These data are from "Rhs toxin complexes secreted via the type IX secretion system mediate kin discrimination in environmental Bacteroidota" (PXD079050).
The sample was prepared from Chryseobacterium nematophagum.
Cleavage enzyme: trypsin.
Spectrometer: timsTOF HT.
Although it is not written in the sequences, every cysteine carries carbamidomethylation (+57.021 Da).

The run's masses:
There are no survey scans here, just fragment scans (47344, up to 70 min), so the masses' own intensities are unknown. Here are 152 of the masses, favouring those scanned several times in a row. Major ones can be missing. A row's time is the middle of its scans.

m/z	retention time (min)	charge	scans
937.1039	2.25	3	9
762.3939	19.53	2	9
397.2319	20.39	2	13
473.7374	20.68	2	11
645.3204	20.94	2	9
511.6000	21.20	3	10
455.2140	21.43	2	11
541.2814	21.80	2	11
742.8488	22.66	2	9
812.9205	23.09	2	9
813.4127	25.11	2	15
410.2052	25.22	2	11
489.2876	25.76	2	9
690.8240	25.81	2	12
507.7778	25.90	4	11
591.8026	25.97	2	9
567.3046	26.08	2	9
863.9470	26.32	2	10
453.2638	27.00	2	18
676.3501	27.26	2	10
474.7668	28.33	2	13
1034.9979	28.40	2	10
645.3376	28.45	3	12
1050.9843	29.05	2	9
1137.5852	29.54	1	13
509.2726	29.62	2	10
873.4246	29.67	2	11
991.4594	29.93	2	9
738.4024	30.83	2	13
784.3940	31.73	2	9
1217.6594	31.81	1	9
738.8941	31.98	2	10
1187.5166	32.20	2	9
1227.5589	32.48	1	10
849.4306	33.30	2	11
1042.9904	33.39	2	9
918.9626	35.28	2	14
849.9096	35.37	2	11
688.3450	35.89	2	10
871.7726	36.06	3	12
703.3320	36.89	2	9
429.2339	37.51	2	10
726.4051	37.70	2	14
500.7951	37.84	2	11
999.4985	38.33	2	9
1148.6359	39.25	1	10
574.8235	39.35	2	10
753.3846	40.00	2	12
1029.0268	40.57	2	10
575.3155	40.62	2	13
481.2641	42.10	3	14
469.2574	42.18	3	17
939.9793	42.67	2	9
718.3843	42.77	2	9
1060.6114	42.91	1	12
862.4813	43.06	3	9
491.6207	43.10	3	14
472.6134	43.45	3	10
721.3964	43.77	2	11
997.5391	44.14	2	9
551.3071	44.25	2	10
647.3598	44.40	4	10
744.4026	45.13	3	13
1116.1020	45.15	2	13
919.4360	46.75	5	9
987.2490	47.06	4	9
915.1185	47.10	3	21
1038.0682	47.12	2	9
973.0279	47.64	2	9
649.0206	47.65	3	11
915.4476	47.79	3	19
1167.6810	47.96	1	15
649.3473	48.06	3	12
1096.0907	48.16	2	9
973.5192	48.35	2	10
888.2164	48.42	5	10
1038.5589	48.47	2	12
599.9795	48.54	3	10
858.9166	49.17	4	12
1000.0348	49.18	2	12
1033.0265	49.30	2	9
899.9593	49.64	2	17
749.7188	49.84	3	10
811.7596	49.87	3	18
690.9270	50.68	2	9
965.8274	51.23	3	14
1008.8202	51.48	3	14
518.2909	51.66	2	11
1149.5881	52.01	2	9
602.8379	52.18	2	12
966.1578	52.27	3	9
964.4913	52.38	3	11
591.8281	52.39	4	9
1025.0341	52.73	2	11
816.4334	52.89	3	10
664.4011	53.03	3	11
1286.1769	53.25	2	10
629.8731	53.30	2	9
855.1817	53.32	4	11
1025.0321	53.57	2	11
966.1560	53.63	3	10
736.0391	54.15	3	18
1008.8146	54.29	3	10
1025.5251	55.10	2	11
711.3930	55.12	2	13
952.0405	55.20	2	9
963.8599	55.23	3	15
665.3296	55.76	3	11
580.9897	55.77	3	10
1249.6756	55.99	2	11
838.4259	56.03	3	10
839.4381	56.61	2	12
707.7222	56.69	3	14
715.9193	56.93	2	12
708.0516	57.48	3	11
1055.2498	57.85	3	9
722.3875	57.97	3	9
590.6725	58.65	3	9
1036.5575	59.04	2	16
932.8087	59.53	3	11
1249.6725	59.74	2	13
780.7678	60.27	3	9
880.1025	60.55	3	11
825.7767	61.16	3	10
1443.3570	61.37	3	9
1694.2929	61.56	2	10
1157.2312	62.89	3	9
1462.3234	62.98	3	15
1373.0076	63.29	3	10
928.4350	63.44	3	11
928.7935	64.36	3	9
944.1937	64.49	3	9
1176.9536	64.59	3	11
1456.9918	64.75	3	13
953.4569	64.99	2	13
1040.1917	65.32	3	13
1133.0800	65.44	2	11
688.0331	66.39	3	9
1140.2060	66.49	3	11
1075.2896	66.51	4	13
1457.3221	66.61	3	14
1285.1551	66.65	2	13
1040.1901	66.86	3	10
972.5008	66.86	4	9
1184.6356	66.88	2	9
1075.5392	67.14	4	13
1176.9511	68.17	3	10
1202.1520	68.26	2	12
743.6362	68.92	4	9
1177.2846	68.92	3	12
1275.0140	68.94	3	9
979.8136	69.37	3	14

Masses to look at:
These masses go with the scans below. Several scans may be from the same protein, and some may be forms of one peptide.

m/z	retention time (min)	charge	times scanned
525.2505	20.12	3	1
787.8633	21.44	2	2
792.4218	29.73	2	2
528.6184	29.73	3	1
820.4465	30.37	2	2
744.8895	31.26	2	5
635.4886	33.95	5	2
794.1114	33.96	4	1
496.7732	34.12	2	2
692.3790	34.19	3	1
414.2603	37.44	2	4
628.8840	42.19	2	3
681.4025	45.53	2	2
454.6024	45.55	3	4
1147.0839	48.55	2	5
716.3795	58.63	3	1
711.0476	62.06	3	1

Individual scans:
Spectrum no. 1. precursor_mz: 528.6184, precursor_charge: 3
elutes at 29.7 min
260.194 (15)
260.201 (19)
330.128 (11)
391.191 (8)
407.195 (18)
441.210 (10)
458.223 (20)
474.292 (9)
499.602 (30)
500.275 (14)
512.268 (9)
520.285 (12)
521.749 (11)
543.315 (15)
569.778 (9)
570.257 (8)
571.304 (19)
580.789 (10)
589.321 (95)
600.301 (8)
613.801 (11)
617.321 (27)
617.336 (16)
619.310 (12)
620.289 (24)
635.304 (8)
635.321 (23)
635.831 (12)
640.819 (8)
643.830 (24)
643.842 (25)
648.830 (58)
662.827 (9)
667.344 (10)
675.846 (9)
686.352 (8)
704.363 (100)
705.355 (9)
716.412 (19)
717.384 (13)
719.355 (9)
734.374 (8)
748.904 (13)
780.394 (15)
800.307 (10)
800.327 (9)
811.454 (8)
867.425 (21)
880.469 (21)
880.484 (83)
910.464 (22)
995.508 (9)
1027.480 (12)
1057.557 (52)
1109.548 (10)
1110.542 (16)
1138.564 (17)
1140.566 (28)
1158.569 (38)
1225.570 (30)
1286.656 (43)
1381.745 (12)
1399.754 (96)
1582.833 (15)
Hits:
  SPLKYDYKDDVLK [secure]
From: Aminopeptidase N (D1632_07385, A0A3M7LBM9)
Ions assigned: y2 at 260.194 | int(DDV) at 330.128 | int(KYD) at 407.195 | int(KDDV) at 458.223 | y4 at 474.292 | y12+++ at 499.602 | int(KYDY) at 570.257 | y5-H2O at 571.304 | y5 at 589.321 | y10-NH3++ at 635.321 | y10++ at 643.830 | b11++ at 662.827 | b6-H2O at 686.352 | b6 at 704.363 | b12++ at 719.355 | y12++ at 748.904 | int(PLKYDY) at 780.394 | b7 at 867.425 | y7 at 880.484 | b8 at 995.508 | b9 at 1110.542 | y9-H2O at 1140.566 | y9 at 1158.569 | b10 at 1225.570 | y10 at 1286.656 | y11-H2O at 1381.745 | y11 at 1399.754

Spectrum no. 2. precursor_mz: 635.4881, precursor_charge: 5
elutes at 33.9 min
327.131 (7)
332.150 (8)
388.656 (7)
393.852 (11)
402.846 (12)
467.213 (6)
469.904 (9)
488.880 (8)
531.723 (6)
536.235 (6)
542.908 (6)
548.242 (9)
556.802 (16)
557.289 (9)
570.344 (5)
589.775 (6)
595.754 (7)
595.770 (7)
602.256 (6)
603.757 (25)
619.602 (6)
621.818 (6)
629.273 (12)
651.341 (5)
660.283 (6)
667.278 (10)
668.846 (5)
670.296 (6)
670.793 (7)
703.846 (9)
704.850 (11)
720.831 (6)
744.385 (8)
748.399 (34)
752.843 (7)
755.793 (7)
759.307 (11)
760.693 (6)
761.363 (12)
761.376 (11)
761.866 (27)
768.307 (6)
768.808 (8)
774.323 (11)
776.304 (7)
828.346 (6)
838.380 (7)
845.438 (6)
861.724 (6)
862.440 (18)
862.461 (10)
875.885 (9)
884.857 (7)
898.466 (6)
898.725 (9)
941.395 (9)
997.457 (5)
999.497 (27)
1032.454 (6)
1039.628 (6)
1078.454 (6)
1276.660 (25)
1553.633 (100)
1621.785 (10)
Hits:
  YGKDQADYHQMTDVDMYIHNPNDFKK [probable]
From: Aminopeptidase N (D1632_07385, A0A3M7LBM9)
Ions assigned: int(PND) at 327.131 | b10+++ at 402.846 | y9++ at 556.802 | b10++ at 603.757 | y5 at 651.341 | b11-H2O++ at 660.283 | y11++ at 703.846 | y6 at 748.399 | y12-NH3++ at 752.843 | y12++ at 761.363 | b13-H2O++ at 768.307 | b13-NH3++ at 768.808 | y7 at 862.440 | b8 at 941.395 | y8 at 999.497 | b9 at 1078.454 | b13 at 1553.633

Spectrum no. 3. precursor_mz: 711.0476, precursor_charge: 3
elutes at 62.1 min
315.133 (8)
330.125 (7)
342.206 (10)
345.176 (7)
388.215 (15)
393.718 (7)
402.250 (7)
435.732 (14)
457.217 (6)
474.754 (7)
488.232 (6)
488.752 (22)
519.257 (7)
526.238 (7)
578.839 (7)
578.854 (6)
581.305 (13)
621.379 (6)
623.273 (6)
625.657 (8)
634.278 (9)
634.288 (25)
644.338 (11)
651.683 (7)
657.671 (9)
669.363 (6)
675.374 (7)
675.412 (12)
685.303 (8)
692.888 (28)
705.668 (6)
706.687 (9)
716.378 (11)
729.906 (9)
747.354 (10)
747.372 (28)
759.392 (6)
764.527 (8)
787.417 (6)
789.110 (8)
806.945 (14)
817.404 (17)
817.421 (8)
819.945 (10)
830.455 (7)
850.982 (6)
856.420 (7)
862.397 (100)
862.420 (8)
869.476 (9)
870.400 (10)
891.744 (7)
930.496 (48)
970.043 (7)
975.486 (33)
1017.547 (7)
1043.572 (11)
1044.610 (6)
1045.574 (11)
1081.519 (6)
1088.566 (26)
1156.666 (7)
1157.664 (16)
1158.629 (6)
Hits:
  LKSEPFDLILLDIDMPGSK [secure]
From: DNA-binding response regulator (D1631_09445, A0A3M7THJ9)
Ions assigned: int(KSE) at 345.176 | y4 at 388.215 | y5 at 519.257 | b10++ at 578.839 | y6 at 634.288 | b12++ at 692.888 | y7 at 747.372 | b14++ at 806.945 | b7 at 817.404 | y8 at 862.397 | b8 at 930.496 | y9 at 975.486 | b9 at 1043.572 | y10 at 1088.566 | b10 at 1156.666

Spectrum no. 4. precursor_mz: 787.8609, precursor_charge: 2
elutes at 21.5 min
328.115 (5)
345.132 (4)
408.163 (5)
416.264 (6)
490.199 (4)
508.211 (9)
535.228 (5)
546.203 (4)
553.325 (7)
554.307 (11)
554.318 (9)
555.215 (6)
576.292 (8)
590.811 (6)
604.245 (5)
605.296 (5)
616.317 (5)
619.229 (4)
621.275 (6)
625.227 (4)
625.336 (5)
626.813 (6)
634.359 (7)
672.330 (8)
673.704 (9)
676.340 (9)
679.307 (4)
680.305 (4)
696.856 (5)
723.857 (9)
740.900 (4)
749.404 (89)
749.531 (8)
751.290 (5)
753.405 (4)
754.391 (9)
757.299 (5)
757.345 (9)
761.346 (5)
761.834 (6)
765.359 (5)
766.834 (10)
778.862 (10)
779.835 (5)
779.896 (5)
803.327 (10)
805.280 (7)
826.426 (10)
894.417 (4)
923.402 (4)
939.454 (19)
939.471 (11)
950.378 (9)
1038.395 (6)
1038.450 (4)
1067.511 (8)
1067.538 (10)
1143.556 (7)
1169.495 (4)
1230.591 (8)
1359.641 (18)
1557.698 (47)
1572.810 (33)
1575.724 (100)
Hits:
  TNEYQN[+0.9840]AEAHQLR [uncertain]
  TNEYQNAEAHQ[+0.9840]LR [outside chance]
These differ only in where the modification sits.
From: Aminopeptidase N (D1632_07385, A0A3M7LBM9), if the peptide is right
Ions assigned (best match): b3-NH3 at 328.115 | y3 at 416.264 | b4-H2O at 490.199 | b4 at 508.211 | y4 at 553.325 | b6 at 751.290 | y6 at 753.405 | precursor-H2O++ at 778.862 | y8 at 939.471 | y9 at 1067.538 | y10 at 1230.591 | y11 at 1359.641

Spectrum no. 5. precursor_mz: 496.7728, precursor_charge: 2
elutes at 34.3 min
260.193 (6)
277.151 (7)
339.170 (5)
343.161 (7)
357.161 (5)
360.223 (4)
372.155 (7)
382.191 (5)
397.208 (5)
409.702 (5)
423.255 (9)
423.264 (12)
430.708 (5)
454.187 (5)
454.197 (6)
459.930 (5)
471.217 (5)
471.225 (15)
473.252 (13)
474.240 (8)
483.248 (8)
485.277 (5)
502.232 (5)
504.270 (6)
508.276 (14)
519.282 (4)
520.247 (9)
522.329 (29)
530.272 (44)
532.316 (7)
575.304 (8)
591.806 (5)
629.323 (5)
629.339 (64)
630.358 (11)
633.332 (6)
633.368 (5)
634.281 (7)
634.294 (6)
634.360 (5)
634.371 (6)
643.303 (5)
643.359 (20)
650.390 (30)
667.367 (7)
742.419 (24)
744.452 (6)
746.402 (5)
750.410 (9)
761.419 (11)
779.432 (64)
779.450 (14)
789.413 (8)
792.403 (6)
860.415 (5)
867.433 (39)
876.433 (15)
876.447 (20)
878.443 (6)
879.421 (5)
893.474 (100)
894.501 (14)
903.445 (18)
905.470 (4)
Hits:
  VNENLYLK [secure]
From: TetR/AcrR family transcriptional regulator (D1632_12525, A0A3M7L6S3)
Ions assigned: y2 at 260.193 | b3 at 343.161 | y3 at 423.264 | y5-NH3 at 633.368 | y5 at 650.390 | y6-H2O at 761.419 | y6 at 779.432 | y7-NH3 at 876.447 | y7 at 893.474

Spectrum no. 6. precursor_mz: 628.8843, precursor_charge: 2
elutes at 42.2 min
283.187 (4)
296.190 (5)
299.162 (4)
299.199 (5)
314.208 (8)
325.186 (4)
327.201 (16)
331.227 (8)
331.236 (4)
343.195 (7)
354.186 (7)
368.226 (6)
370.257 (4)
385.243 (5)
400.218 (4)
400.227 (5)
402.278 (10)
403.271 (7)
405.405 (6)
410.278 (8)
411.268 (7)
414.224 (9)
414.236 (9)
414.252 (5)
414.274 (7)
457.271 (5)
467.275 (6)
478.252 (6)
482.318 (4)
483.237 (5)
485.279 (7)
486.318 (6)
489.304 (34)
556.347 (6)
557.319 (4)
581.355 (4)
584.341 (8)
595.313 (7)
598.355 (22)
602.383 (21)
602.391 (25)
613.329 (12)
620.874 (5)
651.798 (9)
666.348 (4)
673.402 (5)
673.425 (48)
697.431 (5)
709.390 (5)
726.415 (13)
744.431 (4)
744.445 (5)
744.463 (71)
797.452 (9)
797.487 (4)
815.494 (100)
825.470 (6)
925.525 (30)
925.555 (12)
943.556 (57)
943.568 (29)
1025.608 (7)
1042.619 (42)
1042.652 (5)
Hits:
  TLVQAAAISALAK [secure]
From: Aminopeptidase N (D1632_07385, A0A3M7LBM9)
Ions assigned: b3 at 314.208 | int(AAAI) at 327.201 | y3 at 331.236 | int(AAIS) at 343.195 | y4-NH3 at 385.243 | y4 at 402.278 | y5 at 489.304 | a6 at 556.347 | b6 at 584.341 | y6 at 602.391 | y7 at 673.425 | y8 at 744.463 | y9-H2O at 797.487 | y9 at 815.494 | y10-H2O at 925.555 | y10 at 943.556 | y11-NH3 at 1025.608 | y11 at 1042.619

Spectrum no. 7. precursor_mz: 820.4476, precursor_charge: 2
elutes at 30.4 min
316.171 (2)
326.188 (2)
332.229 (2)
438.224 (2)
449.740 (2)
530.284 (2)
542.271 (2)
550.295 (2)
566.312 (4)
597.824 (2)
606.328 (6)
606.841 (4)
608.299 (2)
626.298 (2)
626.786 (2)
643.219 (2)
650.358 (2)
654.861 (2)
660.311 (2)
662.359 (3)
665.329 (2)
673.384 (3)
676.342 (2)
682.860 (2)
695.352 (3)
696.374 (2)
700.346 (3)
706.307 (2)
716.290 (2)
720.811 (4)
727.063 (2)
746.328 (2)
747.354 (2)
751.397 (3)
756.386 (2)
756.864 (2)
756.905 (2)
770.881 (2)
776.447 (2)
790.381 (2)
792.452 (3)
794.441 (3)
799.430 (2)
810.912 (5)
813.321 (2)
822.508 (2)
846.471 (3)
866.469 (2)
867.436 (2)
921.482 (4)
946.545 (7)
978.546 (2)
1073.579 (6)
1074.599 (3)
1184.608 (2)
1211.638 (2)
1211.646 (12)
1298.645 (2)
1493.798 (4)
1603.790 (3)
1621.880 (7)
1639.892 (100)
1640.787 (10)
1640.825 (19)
Hits:
  AMLIHEVALDTNGKK [probable]
From: Aminopeptidase N (D1632_07385, A0A3M7LBM9)
Ions assigned: b3 at 316.171 | y3 at 332.229 | y5-NH3 at 530.284 | b5 at 566.312 | b11++ at 597.824 | y11++ at 606.328 | y6 at 662.359 | b6 at 695.352 | y8 at 846.471 | b9 at 978.546 | y10 at 1074.599 | y11 at 1211.638 | b14 at 1493.798 | precursor at 1639.892

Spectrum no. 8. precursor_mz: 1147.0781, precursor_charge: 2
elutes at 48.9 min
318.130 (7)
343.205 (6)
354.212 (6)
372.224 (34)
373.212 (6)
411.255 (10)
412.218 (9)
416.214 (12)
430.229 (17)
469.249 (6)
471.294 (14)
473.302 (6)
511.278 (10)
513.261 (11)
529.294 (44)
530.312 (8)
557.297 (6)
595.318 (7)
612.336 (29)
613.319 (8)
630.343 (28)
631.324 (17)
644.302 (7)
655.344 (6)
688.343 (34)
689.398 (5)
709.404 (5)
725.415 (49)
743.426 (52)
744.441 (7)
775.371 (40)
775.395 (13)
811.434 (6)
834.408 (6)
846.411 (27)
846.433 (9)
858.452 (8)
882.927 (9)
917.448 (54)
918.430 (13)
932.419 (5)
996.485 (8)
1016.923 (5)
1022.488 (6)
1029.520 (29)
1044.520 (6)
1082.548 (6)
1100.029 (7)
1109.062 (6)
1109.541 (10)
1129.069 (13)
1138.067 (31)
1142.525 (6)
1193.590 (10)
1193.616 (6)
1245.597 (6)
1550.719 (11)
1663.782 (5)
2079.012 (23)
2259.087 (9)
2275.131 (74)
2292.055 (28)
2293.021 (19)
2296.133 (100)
Hits: unassigned
Seems to contain ions of: ITSQVTLNGNAYIAASGCVPQK, charge 2, m/z 1146.59; its peaks: y3 at 372.224 | b4 at 430.229 | y4 at 471.294 | b5 at 529.294 | b6 at 630.343 | y5 at 631.324 | y6 at 688.343 | b7 at 743.426 | y7 at 775.371 | y8 at 846.411 | y9 at 917.448

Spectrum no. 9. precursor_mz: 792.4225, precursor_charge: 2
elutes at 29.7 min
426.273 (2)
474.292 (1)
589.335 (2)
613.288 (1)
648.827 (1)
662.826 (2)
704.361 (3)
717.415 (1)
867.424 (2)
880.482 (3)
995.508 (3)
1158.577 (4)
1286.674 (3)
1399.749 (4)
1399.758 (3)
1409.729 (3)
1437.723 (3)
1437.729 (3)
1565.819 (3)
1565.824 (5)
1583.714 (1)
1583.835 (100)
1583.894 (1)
The same neutral mass as scan 1, at another charge and at about the same time. Shared peaks include that scan's b7, b8, b11++, y4, y7, y9, y10 and y11.
Hits:
  SPLKYDYKDDVLK [secure]
From: Aminopeptidase N (D1632_07385, A0A3M7LBM9)
Ions assigned: b4 at 426.273 | y4 at 474.292 | b5 at 589.335 | b10++ at 613.288 | b11++ at 662.826 | b6 at 704.361 | y6 at 717.415 | b7 at 867.424 | y7 at 880.482 | b8 at 995.508 | y9 at 1158.577 | y10 at 1286.674 | y11 at 1399.749 | a12 at 1409.729 | b12 at 1437.723 | precursor at 1583.835

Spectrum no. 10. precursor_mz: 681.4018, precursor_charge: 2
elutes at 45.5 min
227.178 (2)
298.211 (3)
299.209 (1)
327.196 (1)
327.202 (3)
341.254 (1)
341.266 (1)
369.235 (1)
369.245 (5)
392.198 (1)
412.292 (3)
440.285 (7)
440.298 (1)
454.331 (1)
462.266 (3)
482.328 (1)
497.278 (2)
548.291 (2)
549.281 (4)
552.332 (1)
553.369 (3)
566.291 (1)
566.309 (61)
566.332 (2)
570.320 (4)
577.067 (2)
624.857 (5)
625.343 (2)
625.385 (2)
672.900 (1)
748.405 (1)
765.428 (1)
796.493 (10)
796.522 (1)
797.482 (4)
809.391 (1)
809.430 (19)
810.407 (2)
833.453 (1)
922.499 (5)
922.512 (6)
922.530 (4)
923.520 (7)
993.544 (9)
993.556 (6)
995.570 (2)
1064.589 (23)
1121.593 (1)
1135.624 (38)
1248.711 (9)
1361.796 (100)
Hits:
  LLAAALKDPFFR [secure]
From: Aminopeptidase N (D1632_07385, A0A3M7LBM9)
Ions assigned: b2 at 227.178 | b3 at 298.211 | int(LAAA) at 327.202 | a4 at 341.254 | b4 at 369.245 | int(PFF) at 392.198 | a5 at 412.292 | b5 at 440.285 | y8++ at 497.278 | y4-NH3 at 549.281 | b6 at 553.369 | y4 at 566.309 | y11++ at 624.857 | b8 at 796.493 | y6 at 809.430 | y7 at 922.512 | y8 at 993.556 | y9 at 1064.589 | y10 at 1135.624 | y11 at 1248.711 | precursor at 1361.796

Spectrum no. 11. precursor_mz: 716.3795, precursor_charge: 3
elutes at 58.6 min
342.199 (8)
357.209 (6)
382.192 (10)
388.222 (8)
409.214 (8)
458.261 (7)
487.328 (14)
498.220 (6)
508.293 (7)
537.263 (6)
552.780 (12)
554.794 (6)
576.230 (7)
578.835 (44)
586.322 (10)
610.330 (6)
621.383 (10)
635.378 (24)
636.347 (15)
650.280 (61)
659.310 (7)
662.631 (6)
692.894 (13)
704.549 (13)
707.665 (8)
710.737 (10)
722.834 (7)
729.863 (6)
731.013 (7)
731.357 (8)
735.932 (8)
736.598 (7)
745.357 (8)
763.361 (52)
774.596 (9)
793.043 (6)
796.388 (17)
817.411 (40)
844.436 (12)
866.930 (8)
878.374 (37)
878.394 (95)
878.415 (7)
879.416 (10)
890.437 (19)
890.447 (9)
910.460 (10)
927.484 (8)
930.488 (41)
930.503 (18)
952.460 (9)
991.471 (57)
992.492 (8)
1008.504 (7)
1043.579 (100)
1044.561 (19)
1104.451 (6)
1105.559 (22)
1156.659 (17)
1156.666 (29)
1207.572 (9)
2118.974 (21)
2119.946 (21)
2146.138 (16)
Compared with scan 3, this peptide measures about 16.00 Da heavier. Shared peaks include scan 3's b7, b8, b9, b10, b10++, b12++ and y4. Shifted by that mass: scan 3's y6 to 650.280, y7 to 763.361, y8 to 878.394, y9 to 991.471.
Hits:
  LKSEPFDLILLDIDM[+15.9949]PGSK [secure]
From: DNA-binding response regulator (D1631_09445, A0A3M7THJ9)
Ions assigned: y7++ at 382.192 | y4 at 388.222 | b7++ at 409.214 | b4 at 458.261 | y10++ at 552.780 | b10++ at 578.835 | int(PFDLI) at 586.322 | b11++ at 635.378 | y6 at 650.280 | b12++ at 692.894 | y7-H2O at 745.357 | y7 at 763.361 | b7 at 817.411 | y8 at 878.394 | y9-CH4SO at 927.484 | b8 at 930.488 | y9 at 991.471 | b18-NH3++ at 992.492 | y18-H2O++ at 1008.504 | b9 at 1043.579 | b10 at 1156.659

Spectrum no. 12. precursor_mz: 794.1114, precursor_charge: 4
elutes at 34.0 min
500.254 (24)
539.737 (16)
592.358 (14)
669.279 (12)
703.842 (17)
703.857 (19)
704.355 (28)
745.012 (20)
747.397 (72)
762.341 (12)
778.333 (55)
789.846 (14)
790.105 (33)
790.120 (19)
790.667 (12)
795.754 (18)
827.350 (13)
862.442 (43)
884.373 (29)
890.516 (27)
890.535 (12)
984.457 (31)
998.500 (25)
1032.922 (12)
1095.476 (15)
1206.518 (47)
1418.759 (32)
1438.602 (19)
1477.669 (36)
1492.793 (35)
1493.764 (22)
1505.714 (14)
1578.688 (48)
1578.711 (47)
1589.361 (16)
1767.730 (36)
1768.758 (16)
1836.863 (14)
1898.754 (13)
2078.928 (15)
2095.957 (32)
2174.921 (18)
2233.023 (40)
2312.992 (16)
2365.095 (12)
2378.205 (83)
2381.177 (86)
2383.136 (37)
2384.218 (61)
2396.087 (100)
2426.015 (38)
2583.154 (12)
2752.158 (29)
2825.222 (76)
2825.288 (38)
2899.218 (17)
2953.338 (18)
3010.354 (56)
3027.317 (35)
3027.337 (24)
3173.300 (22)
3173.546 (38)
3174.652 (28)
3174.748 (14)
Hits:
  YGKDQADYHQMTDVDMYIHNPNDFKK [secure]
From: Aminopeptidase N (D1632_07385, A0A3M7LBM9)
Ions assigned: y8++ at 500.254 | b9++ at 539.737 | b11++ at 669.279 | y11++ at 703.842 | y18+++ at 745.012 | b7 at 778.333 | precursor-NH3++++ at 789.846 | y7 at 862.442 | b15++ at 884.373 | y16++ at 984.457 | b10 at 1206.518 | b12 at 1438.602 | b15 at 1767.730 | y15 at 1836.863 | b16 at 1898.754 | y17-NH3 at 2078.928 | y17 at 2095.957 | b18 at 2174.921 | y18 at 2233.023 | y19 at 2396.087 | b20 at 2426.015 | b23 at 2752.158 | y23 at 2825.222 | b24 at 2899.218 | y24 at 2953.338 | y25 at 3010.354 | b25 at 3027.317

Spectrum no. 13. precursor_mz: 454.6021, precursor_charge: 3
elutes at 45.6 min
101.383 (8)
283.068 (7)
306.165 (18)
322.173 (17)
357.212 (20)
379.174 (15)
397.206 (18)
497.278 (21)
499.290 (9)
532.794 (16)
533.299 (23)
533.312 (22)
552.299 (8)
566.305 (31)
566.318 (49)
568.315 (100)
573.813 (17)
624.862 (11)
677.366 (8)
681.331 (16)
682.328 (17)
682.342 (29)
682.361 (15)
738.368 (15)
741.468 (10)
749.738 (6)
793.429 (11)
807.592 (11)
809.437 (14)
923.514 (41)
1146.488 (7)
The same neutral mass as scan 10, at another charge and at about the same time. The peaks in common include that scan's y4, y6, y8++ and y11++.
Hits:
  LLAAALKDPFFR [secure]
From: Aminopeptidase N (D1632_07385, A0A3M7LBM9)
Ions assigned: int(LKD) at 357.212 | y8++ at 497.278 | y9++ at 532.794 | y4 at 566.305 | y10++ at 568.315 | y11++ at 624.862 | y5 at 681.331 | y6 at 809.437

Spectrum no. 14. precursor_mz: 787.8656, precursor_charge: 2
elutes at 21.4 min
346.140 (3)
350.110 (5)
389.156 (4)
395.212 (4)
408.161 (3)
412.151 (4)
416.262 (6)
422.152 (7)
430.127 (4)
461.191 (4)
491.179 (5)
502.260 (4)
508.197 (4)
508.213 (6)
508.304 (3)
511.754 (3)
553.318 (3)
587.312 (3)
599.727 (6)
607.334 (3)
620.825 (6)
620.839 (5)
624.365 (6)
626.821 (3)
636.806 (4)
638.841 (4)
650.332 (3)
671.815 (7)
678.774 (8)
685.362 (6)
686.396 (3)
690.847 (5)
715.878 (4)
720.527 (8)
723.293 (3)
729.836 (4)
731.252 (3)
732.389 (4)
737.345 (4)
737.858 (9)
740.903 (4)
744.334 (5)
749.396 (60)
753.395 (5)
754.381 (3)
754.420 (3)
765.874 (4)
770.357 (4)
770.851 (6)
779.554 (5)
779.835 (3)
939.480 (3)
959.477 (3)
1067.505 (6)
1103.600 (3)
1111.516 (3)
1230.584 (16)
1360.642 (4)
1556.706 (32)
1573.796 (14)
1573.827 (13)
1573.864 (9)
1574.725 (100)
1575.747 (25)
Hits:
  TNEYQ[+0.9840]NAEAHQLR [favoured]
  TNEYQN[+0.9840]AEAHQLR [outside chance]
These differ only in where the modification sits.
From: Aminopeptidase N (D1632_07385, A0A3M7LBM9)
Ions assigned (best match): y3 at 416.262 | b4-NH3 at 491.179 | b4 at 508.197 | y4 at 553.318 | y5-NH3 at 607.334 | y5 at 624.365 | y11-NH3++ at 671.815 | y12++ at 737.345 | y6 at 753.395 | y9 at 1067.505 | y10 at 1230.584

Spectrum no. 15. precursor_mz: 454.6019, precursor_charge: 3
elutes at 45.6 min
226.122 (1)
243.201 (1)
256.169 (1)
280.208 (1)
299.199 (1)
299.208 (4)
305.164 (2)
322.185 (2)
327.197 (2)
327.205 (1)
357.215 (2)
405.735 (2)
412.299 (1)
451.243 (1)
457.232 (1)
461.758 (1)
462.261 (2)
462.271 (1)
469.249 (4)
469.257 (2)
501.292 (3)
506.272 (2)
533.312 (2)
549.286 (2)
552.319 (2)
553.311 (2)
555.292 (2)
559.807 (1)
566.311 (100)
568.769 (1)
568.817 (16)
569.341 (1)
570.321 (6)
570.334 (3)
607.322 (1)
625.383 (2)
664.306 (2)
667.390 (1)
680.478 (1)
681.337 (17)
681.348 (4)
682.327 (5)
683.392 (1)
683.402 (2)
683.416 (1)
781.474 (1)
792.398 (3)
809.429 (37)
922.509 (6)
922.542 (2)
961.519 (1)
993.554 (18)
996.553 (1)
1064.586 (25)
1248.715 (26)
Same precursor as scan 13 and at about the same time. The peaks in common include scan 13's y4, y5 and y6.
Hits:
  LLAAALKDPFFR [secure]
From: Aminopeptidase N (D1632_07385, A0A3M7LBM9)
Ions assigned: y2-NH3 at 305.164 | y2 at 322.185 | int(LAAA) at 327.205 | int(LKD) at 357.215 | y3-H2O at 451.243 | y7++ at 461.758 | y3 at 469.257 | y4-NH3 at 549.286 | y10-NH3++ at 559.807 | y4 at 566.311 | y5-NH3 at 664.306 | y5 at 681.337 | y6-NH3 at 792.398 | y6 at 809.429 | y7 at 922.509 | y8 at 993.554 | y9 at 1064.586 | y11 at 1248.715

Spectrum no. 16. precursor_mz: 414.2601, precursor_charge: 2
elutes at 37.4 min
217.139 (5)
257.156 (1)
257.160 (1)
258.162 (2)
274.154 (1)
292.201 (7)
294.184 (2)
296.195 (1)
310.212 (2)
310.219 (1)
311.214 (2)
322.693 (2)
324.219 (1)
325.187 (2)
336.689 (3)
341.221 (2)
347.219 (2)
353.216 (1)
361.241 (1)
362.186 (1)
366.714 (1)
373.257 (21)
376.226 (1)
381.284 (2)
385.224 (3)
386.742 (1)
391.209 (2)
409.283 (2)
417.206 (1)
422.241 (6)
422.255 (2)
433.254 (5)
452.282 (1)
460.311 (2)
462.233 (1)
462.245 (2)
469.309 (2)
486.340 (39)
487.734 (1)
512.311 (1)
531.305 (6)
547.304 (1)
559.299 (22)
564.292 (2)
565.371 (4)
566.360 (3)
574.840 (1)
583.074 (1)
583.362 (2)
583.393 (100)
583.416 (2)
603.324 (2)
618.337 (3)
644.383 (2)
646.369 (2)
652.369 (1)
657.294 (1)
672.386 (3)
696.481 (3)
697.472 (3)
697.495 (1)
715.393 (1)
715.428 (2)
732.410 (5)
Hits:
  MLPIVVR [probable]
From: Aminopeptidase N (D1632_07385, A0A3M7LBM9)
Ions assigned: a2 at 217.139 | y2-NH3 at 257.160 | y5++ at 292.201 | int(PIV) at 310.212 | y3 at 373.257 | int(PIVV) at 409.283 | y4-NH3 at 469.309 | y4 at 486.340 | y5 at 583.393 | y6 at 696.481

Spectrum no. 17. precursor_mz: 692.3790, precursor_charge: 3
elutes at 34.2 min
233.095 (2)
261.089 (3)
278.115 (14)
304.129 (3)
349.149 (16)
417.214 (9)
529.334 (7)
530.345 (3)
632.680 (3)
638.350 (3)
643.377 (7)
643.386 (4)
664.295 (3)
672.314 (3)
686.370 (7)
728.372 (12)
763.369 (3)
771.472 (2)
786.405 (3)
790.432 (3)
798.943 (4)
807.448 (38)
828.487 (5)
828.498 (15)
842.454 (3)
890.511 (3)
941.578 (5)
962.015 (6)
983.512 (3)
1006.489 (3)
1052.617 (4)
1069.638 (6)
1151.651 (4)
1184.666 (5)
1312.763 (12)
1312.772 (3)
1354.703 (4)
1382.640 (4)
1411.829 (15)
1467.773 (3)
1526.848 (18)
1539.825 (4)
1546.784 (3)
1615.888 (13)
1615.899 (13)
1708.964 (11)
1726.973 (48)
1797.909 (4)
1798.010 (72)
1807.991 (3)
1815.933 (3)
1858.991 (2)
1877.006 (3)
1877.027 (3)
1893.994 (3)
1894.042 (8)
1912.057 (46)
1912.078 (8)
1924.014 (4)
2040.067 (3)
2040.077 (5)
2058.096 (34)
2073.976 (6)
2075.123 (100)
Hits:
  YNALSDVKDQLGKNPTAIK [secure]
From: Aminopeptidase N (D1632_07385, A0A3M7LBM9)
Ions assigned: b2-NH3 at 261.089 | b2 at 278.115 | b3 at 349.149 | y5 at 529.334 | y6 at 643.377 | b6 at 664.295 | precursor-H2O+++ at 686.370 | b7 at 763.369 | y7 at 771.472 | y15-NH3++ at 798.943 | y15++ at 807.448 | y8 at 828.498 | y17-H2O++ at 890.511 | y9 at 941.578 | b9 at 1006.489 | y10-NH3 at 1052.617 | y10 at 1069.638 | y11 at 1184.666 | y12 at 1312.763 | y13 at 1411.829 | y14 at 1526.848 | b14 at 1546.784 | y16-H2O at 1708.964 | y16 at 1726.973 | b17-H2O at 1797.909 | y17 at 1798.010 | b17 at 1815.933 | y18-H2O at 1894.042 | y18 at 1912.057 | precursor at 2075.123

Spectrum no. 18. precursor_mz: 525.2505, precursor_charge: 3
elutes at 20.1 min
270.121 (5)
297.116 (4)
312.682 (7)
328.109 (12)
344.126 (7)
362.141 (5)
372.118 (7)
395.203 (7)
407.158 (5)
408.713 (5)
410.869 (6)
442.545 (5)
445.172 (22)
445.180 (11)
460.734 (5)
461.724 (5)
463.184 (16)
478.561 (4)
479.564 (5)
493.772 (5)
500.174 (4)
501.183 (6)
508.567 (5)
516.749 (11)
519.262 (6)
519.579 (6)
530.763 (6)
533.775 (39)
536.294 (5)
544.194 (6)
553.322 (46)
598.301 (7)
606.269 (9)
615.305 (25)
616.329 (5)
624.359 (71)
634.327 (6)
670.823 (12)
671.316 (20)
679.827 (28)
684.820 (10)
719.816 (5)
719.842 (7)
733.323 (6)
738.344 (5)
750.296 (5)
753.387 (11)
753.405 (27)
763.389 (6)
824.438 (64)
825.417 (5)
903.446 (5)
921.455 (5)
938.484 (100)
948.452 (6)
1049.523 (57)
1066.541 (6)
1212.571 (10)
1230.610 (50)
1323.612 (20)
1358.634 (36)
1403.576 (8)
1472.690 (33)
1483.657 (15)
Hits:
  TNEYQNAEAHQLR [secure]
From: Aminopeptidase N (D1632_07385, A0A3M7LBM9)
Ions assigned: y5++ at 312.682 | int(NEY) at 407.158 | y8-H2O++ at 460.734 | precursor-NH3+++ at 519.579 | y9++ at 533.775 | y4-NH3 at 536.294 | y4 at 553.322 | y10++ at 615.305 | y5 at 624.359 | y11-H2O++ at 670.823 | y11-NH3++ at 671.316 | y11++ at 679.827 | y6 at 753.405 | y7 at 824.438 | y8-NH3 at 921.455 | y8 at 938.484 | y9-NH3 at 1049.523 | y9 at 1066.541 | y10-NH3 at 1212.571 | y11 at 1358.634 | y12 at 1472.690

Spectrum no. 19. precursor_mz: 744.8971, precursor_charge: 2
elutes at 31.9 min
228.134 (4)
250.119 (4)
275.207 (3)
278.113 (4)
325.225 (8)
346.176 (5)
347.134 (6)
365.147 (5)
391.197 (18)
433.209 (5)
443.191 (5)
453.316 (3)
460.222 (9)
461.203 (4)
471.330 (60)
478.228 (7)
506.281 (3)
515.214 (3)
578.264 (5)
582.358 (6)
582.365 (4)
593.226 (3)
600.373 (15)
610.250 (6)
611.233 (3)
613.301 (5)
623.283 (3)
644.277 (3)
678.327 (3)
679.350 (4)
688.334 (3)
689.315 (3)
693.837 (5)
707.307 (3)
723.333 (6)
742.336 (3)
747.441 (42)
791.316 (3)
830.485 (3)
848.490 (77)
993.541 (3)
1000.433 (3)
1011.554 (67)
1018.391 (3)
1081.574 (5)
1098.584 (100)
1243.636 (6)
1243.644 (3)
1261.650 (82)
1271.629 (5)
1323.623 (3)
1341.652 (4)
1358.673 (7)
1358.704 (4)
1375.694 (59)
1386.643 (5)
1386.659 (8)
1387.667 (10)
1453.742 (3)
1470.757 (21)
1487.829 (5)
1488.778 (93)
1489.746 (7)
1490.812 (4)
Hits:
  INYSYTFEPVKK [secure]
From: Aminopeptidase N (D1632_07385, A0A3M7LBM9)
Ions assigned: b2 at 228.134 | int(NY-CO) at 250.119 | y2 at 275.207 | int(NY) at 278.113 | int(PVK) at 325.225 | int(NYS-H2O) at 347.134 | int(NYS) at 365.147 | b3 at 391.197 | y4-H2O at 453.316 | b4-H2O at 460.222 | b4-NH3 at 461.203 | y4 at 471.330 | b4 at 478.228 | y8++ at 506.281 | int(YSYT) at 515.214 | y5-H2O at 582.358 | y5 at 600.373 | b5-H2O at 623.283 | y11-H2O++ at 679.350 | b6 at 742.336 | y6 at 747.441 | y7-H2O at 830.485 | y7 at 848.490 | y8-H2O at 993.541 | b8-H2O at 1000.433 | y8 at 1011.554 | y9 at 1098.584 | y10-H2O at 1243.636 | y10 at 1261.650 | y11-NH3 at 1358.673 | y11 at 1375.694 | precursor at 1488.778

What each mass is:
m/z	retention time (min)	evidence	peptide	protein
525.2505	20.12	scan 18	TNEYQNAEAHQLR	Aminopeptidase N (A0A3M7LBM9)
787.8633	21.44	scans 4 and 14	TNEYQ[+0.9840]NAEAHQLR (site uncertain)	Aminopeptidase N (A0A3M7LBM9)
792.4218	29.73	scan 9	SPLKYDYKDDVLK	Aminopeptidase N (A0A3M7LBM9)
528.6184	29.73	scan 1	SPLKYDYKDDVLK	Aminopeptidase N (A0A3M7LBM9)
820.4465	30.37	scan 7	AMLIHEVALDTNGKK	Aminopeptidase N (A0A3M7LBM9)
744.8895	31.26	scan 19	INYSYTFEPVKK	Aminopeptidase N (A0A3M7LBM9)
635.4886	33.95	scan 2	YGKDQADYHQMTDVDMYIHNPNDFKK	Aminopeptidase N (A0A3M7LBM9)
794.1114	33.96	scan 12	YGKDQADYHQMTDVDMYIHNPNDFKK	Aminopeptidase N (A0A3M7LBM9)
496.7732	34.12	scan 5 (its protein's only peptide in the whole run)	VNENLYLK	TetR/AcrR family transcriptional regulator (A0A3M7L6S3) (rests on one peptide)
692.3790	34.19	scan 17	YNALSDVKDQLGKNPTAIK	Aminopeptidase N (A0A3M7LBM9)
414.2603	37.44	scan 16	MLPIVVR	Aminopeptidase N (A0A3M7LBM9)
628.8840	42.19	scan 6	TLVQAAAISALAK	Aminopeptidase N (A0A3M7LBM9)
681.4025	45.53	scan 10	LLAAALKDPFFR	Aminopeptidase N (A0A3M7LBM9)
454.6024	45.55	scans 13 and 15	LLAAALKDPFFR	Aminopeptidase N (A0A3M7LBM9)
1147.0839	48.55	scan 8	unassigned	-
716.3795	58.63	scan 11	LKSEPFDLILLDIDM[+15.9949]PGSK	DNA-binding response regulator (A0A3M7THJ9)
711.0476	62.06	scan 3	LKSEPFDLILLDIDMPGSK	DNA-binding response regulator (A0A3M7THJ9)

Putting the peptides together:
- Scans 1, 2, 6, 7, 9, 10, 12, 13, 14, 15, 16, 17, 18 and 19: 9 peptides of Aminopeptidase N (D1632_07385, A0A3M7LBM9). These scans cover residues 82-109, 374-399, 447-459, 486-497, 586-616, 650-662 and 719-725 of its 836 residues. Scan 4 may belong here too.